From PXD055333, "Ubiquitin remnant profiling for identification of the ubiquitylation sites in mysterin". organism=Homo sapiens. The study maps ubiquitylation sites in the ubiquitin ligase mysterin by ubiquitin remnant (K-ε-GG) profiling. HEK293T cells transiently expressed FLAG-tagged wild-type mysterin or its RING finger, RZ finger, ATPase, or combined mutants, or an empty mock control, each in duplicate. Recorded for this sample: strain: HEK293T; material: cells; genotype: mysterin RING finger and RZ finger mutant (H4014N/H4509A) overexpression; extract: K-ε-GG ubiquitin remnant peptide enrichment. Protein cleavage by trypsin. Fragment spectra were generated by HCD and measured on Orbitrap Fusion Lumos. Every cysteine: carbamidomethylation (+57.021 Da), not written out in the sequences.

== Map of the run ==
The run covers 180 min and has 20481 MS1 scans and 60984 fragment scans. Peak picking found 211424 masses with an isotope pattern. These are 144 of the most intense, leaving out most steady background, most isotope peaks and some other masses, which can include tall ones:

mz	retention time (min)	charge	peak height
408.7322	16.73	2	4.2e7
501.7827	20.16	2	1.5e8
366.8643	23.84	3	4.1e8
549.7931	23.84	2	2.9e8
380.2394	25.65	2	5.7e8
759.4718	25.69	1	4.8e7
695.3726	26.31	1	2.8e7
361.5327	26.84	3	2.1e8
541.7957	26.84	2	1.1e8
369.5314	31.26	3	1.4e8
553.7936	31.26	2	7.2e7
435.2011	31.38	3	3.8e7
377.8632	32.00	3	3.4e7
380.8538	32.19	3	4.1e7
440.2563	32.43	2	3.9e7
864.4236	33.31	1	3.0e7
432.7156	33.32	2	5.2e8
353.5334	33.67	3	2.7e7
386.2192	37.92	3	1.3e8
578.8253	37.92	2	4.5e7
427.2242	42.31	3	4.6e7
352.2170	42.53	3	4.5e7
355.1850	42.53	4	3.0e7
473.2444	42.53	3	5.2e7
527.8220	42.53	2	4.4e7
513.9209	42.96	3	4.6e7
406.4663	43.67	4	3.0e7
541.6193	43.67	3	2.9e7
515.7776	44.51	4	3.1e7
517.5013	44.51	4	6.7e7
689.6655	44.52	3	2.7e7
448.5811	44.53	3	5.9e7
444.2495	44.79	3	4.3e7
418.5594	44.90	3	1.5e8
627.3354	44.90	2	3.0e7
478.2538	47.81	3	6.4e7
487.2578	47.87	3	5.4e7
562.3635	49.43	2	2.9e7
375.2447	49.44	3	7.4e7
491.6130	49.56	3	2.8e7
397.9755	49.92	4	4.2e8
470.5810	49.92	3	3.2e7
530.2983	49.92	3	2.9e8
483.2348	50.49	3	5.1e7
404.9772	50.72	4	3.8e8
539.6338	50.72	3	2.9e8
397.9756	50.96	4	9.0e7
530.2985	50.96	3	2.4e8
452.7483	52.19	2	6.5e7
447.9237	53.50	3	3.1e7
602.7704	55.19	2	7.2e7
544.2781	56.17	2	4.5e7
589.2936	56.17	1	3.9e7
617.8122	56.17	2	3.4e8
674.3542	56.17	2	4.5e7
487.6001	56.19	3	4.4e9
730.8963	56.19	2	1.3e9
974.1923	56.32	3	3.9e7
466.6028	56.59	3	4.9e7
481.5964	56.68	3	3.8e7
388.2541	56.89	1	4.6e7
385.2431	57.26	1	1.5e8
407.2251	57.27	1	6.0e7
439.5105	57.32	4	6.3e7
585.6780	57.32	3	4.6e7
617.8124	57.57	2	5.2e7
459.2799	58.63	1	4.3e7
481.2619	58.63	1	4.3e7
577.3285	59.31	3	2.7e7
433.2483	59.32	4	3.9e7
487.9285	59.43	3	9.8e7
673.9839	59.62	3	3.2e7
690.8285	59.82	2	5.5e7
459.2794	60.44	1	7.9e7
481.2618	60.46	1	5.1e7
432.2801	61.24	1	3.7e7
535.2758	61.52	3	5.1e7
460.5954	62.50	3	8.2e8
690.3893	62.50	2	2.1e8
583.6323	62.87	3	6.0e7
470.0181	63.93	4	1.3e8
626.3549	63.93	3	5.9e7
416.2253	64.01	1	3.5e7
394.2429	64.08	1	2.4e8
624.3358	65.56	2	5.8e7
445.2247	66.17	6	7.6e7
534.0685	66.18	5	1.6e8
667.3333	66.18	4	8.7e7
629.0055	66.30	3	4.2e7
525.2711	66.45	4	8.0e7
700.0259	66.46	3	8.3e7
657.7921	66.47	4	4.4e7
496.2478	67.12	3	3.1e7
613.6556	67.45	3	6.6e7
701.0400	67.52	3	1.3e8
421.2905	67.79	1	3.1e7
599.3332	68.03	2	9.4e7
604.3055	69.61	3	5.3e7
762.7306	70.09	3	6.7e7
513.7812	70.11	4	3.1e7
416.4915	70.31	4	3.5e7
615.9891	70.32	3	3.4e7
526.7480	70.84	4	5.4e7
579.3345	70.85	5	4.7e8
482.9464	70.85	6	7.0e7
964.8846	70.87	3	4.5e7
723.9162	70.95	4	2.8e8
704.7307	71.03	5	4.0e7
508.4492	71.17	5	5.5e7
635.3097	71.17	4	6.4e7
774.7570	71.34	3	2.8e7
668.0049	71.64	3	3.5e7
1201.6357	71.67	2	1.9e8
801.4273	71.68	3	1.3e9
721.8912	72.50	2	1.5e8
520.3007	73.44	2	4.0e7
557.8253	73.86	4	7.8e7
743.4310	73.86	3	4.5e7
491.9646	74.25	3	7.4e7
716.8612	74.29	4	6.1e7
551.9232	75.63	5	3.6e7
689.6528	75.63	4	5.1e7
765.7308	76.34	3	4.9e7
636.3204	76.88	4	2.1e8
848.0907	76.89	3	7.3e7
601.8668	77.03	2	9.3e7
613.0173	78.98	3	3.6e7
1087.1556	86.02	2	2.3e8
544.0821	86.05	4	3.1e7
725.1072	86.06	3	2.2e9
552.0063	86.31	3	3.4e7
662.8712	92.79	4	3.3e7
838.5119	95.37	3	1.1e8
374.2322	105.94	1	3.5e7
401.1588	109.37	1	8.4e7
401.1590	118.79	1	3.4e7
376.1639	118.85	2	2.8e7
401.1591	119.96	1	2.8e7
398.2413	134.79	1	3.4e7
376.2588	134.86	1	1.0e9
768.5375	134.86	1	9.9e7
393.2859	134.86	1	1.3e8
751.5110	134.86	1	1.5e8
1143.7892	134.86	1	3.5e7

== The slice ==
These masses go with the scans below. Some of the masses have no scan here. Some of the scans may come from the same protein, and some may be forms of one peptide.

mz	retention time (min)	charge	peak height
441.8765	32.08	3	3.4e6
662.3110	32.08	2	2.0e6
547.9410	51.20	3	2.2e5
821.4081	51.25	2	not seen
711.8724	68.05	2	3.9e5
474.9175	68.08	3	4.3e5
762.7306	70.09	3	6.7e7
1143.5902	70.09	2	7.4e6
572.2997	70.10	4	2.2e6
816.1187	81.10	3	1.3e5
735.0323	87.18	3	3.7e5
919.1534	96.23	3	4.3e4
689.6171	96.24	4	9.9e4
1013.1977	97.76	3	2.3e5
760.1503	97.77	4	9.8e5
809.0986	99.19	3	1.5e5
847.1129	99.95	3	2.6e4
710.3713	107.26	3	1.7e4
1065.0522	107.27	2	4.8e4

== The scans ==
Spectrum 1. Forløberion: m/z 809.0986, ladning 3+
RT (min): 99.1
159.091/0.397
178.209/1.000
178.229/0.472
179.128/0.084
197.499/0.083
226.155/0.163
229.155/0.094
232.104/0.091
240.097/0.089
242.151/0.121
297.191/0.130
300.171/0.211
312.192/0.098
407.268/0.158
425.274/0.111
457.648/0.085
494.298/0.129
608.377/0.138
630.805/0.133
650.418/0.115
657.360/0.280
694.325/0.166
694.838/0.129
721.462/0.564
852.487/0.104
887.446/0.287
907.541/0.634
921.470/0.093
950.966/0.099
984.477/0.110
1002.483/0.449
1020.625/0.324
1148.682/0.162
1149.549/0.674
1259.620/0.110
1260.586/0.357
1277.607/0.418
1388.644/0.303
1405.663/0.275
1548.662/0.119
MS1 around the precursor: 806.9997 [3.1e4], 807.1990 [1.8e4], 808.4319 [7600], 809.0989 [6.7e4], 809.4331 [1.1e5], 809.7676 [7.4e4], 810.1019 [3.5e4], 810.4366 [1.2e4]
Peaks accounted for: W immonium 159.091 | int(PK) 226.155 | int(LQ) 242.151 | b3 297.191 | int(LW) 300.171 | int(PTL) 312.192 | y3 407.268 | int(PTLL) 425.274 | y4 494.298 | b6 608.377 | y5 657.360 | y11-H2O(2+) 694.325 | b7 721.462 | y7 887.446 | b8 907.541 | y8-H2O 984.477 | y8 1002.483 | b9 1020.625 | b10 1148.682 | y9 1149.549 | y10-NH3 1260.586 | y10 1277.607 | y11-NH3 1388.644 | y11 1405.663
Peptide call: APKPTLLWLQQFDTEYSFLK - 99%

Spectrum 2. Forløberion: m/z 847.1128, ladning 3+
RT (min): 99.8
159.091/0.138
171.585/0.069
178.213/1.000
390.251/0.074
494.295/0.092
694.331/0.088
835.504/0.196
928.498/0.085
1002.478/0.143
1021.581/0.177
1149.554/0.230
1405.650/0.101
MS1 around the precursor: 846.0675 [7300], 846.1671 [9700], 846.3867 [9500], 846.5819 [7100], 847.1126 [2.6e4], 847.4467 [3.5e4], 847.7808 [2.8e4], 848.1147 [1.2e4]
Relative to scan 1, this peptide measures about 114.04 Da heavier. The peaks in common include that scan's y4, y8, y9 and y11. Moved by the same mass: that scan's b7 to 835.504, b8 to 1021.581.
Peaks accounted for: W immonium 159.091 | y4 494.295 | y11-H2O(2+) 694.331 | b7 835.504 | y8 1002.478 | b8 1021.581 | y9 1149.554 | y11 1405.650
Peptide call: APK[GG]PTLLWLQQFDTEYSFLK - 90%

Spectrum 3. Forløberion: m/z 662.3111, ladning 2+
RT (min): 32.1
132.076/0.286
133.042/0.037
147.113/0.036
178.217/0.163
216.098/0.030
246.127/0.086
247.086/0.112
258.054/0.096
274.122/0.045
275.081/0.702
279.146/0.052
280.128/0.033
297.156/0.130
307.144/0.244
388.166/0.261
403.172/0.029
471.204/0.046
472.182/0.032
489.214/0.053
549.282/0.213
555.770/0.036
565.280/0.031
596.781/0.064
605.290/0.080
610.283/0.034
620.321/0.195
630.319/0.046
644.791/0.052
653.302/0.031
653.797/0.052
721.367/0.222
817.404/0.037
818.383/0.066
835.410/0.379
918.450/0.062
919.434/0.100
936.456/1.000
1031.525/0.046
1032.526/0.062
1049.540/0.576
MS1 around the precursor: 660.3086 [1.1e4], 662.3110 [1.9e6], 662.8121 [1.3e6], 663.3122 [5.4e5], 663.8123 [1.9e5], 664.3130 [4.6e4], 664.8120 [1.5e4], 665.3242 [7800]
Peaks accounted for: C(cam) immonium 133.042 | y1 147.113 | int(TN) 216.098 | int(CL-CO) 246.127 | a2 247.086 | b2-NH3 258.054 | int(CL) 274.122 | b2 275.081 | y2 307.144 | b3 388.166 | b4-H2O 471.204 | b4-NH3 472.182 | b4 489.214 | y3 549.282 | y9-NH3(2+) 596.781 | y9(2+) 605.290 | y4 620.321 | prec-H2O(2+) 653.302 | prec-NH3(2+) 653.797 | y5 721.367 | y6-H2O 817.404 | y6-NH3 818.383 | y6 835.410 | y7-H2O 918.450 | y7-NH3 919.434 | y7 936.456 | y8-H2O 1031.525 | y8 1049.540
Peptide call: NCLTNTAK[GG]CK - 99%

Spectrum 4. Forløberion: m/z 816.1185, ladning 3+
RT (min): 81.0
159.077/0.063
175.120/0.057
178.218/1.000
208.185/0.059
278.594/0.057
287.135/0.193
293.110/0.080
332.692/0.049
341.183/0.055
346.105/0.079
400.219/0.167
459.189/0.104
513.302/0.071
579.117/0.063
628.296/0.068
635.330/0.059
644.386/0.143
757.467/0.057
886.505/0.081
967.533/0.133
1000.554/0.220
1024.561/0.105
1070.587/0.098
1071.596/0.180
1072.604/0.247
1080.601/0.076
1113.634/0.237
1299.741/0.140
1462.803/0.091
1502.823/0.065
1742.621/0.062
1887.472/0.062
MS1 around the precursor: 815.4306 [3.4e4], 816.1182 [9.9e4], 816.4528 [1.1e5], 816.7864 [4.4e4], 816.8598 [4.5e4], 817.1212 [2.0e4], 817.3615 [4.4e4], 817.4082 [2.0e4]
Peaks accounted for: b2 159.077 | y1 175.120 | b3 287.135 | b4 400.219 | b5 513.302 | y4 644.386 | y5 757.467 | y6 886.505 | y15(2+) 967.533 | y7 1000.554 | y17-H2O(2+) 1071.596 | y17(2+) 1080.601 | y8 1113.634 | y10 1299.741 | y11 1462.803
Peptide call: SAQLIASAK[GG]YSVINEINK[GG]IR - 65%

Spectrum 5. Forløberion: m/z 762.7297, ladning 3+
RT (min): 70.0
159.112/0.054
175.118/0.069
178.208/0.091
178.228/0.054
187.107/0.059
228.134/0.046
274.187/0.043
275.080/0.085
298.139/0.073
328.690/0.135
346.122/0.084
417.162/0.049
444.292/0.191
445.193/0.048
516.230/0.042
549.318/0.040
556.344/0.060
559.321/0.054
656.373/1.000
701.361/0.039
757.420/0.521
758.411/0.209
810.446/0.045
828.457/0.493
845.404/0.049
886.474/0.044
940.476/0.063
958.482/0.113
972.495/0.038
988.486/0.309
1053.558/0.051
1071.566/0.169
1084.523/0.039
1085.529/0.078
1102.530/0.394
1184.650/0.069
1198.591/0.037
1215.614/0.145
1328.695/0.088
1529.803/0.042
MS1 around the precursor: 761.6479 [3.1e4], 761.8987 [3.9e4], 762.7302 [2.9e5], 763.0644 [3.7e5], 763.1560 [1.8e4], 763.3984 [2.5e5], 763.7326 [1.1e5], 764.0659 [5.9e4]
Peaks accounted for: a2 159.112 | y1 175.118 | b2 187.107 | int(LN) 228.134 | y2 274.187 | int(NC) 275.080 | b3-H2O 298.139 | y6(2+) 328.690 | int(SEE) 346.122 | int(SEEA) 417.162 | y4 444.292 | b4 445.193 | b5 516.230 | int(K[GG]SIL) 556.344 | y5 559.321 | y6 656.373 | y7 757.420 | y8-H2O 810.446 | y8 828.457 | b7 845.404 | b8-H2O 940.476 | b8 958.482 | y9 988.486 | b9-H2O 1053.558 | b9 1071.566 | y10-H2O 1084.523 | y10 1102.530 | b10 1184.650 | y11-NH3 1198.591 | y11 1215.614 | y12 1328.695
Peptide call: VSEEAK[GG]SILLNCATPDAVVR - 99%

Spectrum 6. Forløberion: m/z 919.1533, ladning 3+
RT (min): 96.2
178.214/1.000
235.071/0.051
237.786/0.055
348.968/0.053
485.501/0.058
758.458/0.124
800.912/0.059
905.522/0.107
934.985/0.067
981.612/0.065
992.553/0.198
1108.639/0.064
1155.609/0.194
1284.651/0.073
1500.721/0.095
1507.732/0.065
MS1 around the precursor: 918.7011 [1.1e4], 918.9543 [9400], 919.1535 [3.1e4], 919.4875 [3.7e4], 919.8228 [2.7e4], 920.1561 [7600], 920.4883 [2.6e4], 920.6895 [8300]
Peaks accounted for: y5 758.458 | b13(2+) 800.912 | y6 905.522 | y7 992.553 | b9 1108.639 | y8 1155.609 | y9 1284.651 | y11 1500.721
Peptide call: KPTLLWLQQFDTEYSFLK[GG]EVR - 90%

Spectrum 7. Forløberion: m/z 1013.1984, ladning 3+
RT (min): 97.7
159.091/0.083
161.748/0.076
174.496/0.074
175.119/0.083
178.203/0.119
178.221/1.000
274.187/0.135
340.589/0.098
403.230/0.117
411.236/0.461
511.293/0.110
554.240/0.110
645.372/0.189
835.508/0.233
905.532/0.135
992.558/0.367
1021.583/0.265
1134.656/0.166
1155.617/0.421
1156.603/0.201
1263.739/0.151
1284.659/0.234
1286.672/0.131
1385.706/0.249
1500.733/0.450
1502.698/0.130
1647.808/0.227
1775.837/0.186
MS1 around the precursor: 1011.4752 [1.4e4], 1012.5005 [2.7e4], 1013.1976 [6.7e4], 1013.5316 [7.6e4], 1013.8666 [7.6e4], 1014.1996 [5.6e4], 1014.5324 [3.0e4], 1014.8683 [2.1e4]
Compared with scan 6, this peptide measures about 282.14 Da heavier. The peaks in common include that scan's y6, y7, y8, y9 and y11.
Peaks accounted for: W immonium 159.091 | y1 175.119 | y2 274.187 | y3 403.230 | b3 411.236 | b8(2+) 511.293 | y4 645.372 | b7 835.508 | y6 905.532 | y7 992.558 | b8 1021.583 | b9 1134.656 | y8 1155.617 | y9 1284.659 | y10 1385.706 | y11 1500.733 | y12 1647.808 | y13 1775.837
Peptide call: APK[GG]PTLLWLQQFDTEYSFLK[GG]EVR - 90%

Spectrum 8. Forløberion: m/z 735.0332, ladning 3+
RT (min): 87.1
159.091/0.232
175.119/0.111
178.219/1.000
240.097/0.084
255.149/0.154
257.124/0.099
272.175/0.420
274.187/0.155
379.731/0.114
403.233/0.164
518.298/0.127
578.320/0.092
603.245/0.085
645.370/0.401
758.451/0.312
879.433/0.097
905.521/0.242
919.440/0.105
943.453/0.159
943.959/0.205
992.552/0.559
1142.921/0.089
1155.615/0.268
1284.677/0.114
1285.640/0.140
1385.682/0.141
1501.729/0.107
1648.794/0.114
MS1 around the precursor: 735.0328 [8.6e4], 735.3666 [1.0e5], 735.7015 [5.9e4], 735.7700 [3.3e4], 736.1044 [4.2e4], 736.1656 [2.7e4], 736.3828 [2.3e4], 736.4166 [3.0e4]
Against scan 6, this peptide measures about 552.36 Da lighter. The peaks in common include scan 6's y5, y6, y7 and y8.
Peaks accounted for: W immonium 159.091 | y1 175.119 | int(QQ) 257.124 | a2 272.175 | y2 274.187 | y5(2+) 379.731 | y3 403.233 | y8(2+) 578.320 | y4 645.370 | y5 758.451 | y13-H2O(2+) 879.433 | y6 905.521 | b7 919.440 | y14-H2O(2+) 943.453 | y14-NH3(2+) 943.959 | y7 992.552 | y8 1155.615
Peptide call: WLQQFDTEYSFLK[GG]EVR - 99%

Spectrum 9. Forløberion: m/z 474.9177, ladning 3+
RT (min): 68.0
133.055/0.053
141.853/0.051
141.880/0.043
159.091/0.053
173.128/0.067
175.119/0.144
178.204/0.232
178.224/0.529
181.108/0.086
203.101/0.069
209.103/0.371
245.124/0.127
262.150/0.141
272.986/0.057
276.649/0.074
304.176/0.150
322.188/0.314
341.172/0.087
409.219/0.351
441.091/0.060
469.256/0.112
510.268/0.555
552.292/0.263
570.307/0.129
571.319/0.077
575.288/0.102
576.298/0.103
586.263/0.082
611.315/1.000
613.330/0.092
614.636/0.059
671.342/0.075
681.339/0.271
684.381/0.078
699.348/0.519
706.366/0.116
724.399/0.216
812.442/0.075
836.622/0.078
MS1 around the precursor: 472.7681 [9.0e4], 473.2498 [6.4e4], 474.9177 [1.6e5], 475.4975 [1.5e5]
Peaks accounted for: y1 175.119 | a2 181.108 | int(TT) 203.101 | b2 209.103 | y2-NH3 245.124 | y2 262.150 | b5-H2O(2+) 276.649 | b3-H2O 304.176 | b3 322.188 | b6-H2O(2+) 341.172 | y3 409.219 | b4 469.256 | y4 510.268 | b5-H2O 552.292 | b5 570.307 | y5 611.315 | b6-H2O 681.339 | b6 699.348 | y6 724.399
Peptide call: HAIFTEITTFSR - 99%

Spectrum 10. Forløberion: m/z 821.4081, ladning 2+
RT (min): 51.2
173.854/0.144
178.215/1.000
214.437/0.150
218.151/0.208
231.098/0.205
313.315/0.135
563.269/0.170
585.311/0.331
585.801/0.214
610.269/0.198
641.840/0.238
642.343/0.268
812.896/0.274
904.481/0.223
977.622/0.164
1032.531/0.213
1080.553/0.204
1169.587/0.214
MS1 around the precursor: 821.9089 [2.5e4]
Peaks accounted for: y2 218.151 | b2 231.098 | y5 563.269 | y9(2+) 585.311 | y10(2+) 641.840 | y10(2+)+i 642.343 | prec-NH3(2+) 812.896 | y7 904.481 | y8 1032.531 | y9 1169.587
Peptide call: TEELHQK[GG]VSEEAK - 99%

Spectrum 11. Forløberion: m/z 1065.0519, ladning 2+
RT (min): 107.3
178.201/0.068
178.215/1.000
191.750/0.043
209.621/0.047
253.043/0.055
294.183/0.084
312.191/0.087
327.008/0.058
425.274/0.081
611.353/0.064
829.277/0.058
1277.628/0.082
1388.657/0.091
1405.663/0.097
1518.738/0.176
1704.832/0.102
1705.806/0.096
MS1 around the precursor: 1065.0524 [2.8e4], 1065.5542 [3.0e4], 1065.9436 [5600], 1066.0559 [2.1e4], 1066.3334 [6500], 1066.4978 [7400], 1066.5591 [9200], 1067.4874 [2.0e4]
Against scan 1, the neutral mass is about 296.18 Da lighter. Shared peaks include that scan's y11. Shifted by that mass: that scan's b6 to 312.191 (b3 here), b7 to 425.274 (b4 here), b8 to 611.353 (b5 here).
Peaks accounted for: b3-H2O 294.183 | b3 312.191 | b4 425.274 | b5 611.353 | y11 1405.663 | y12 1518.738 | y13 1704.832 | b14-NH3 1705.806
Peptide call: PTLLWLQQFDTEYSFLK - 90%

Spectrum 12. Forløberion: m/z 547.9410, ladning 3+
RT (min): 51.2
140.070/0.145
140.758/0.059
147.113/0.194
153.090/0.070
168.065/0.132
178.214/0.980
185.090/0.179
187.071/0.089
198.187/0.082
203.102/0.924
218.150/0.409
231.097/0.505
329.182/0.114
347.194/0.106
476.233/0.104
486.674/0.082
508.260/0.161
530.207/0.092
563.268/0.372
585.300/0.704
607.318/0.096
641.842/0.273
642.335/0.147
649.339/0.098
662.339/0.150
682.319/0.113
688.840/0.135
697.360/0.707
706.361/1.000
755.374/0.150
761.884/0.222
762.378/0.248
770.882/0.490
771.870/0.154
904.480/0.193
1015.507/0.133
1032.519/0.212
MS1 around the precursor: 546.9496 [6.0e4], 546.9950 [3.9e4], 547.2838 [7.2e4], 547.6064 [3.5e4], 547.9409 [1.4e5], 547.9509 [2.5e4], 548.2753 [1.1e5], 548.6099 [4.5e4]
The same neutral mass as scan 10, at another charge and at about the same time. The peaks in common include scan 10's b2, y2, y5, y7, y8, y9(2+) and y10(2+).
Peaks accounted for: y1 147.113 | a2 203.102 | y2 218.150 | b2 231.097 | y3-H2O 329.182 | y3 347.194 | y4 476.233 | y8-NH3(2+) 508.260 | y5 563.268 | y9(2+) 585.300 | y10(2+) 641.842 | y6 662.339 | y11-H2O(2+) 697.360 | y11(2+) 706.361 | y12-H2O(2+) 761.884 | y12-NH3(2+) 762.378 | y12(2+) 770.882 | y7 904.480 | y8-NH3 1015.507 | y8 1032.519
Peptide call: TEELHQK[GG]VSEEAK - 99%

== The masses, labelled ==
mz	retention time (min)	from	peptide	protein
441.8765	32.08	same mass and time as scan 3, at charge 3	NCLTNTAK[GG]CK	RNF213
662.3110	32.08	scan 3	NCLTNTAK[GG]CK	RNF213
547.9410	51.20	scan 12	TEELHQK[GG]VSEEAK	RNF213
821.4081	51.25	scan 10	TEELHQK[GG]VSEEAK	RNF213
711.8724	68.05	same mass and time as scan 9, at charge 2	HAIFTEITTFSR	RNF213
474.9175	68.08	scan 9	HAIFTEITTFSR	RNF213
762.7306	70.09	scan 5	VSEEAK[GG]SILLNCATPDAVVR	RNF213
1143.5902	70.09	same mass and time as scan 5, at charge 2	VSEEAK[GG]SILLNCATPDAVVR	RNF213
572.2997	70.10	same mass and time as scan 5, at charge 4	VSEEAK[GG]SILLNCATPDAVVR	RNF213
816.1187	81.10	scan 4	SAQLIASAK[GG]YSVINEINK[GG]IR (uncertain)	RNF213, if the peptide is right
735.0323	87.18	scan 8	WLQQFDTEYSFLK[GG]EVR	RNF213
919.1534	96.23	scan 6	KPTLLWLQQFDTEYSFLK[GG]EVR	RNF213
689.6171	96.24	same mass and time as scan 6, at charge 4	KPTLLWLQQFDTEYSFLK[GG]EVR	RNF213
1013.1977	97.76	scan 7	APK[GG]PTLLWLQQFDTEYSFLK[GG]EVR	RNF213
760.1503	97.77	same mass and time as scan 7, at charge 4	APK[GG]PTLLWLQQFDTEYSFLK[GG]EVR	RNF213
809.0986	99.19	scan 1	APKPTLLWLQQFDTEYSFLK	RNF213
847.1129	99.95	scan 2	APK[GG]PTLLWLQQFDTEYSFLK	RNF213
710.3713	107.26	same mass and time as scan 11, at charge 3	PTLLWLQQFDTEYSFLK	RNF213
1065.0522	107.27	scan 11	PTLLWLQQFDTEYSFLK	RNF213

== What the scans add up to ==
- Scans 1, 2, 3, 5, 6, 7, 8, 9, 10, 11 and 12: 9 peptides of E3 ubiquitin-protein ligase RNF213 (RNF213, Q63HN8). These scans cover residues 3243-3269, 3312-3323 and 3341-3373 of its 5207 residues. Scan 4 may belong here too.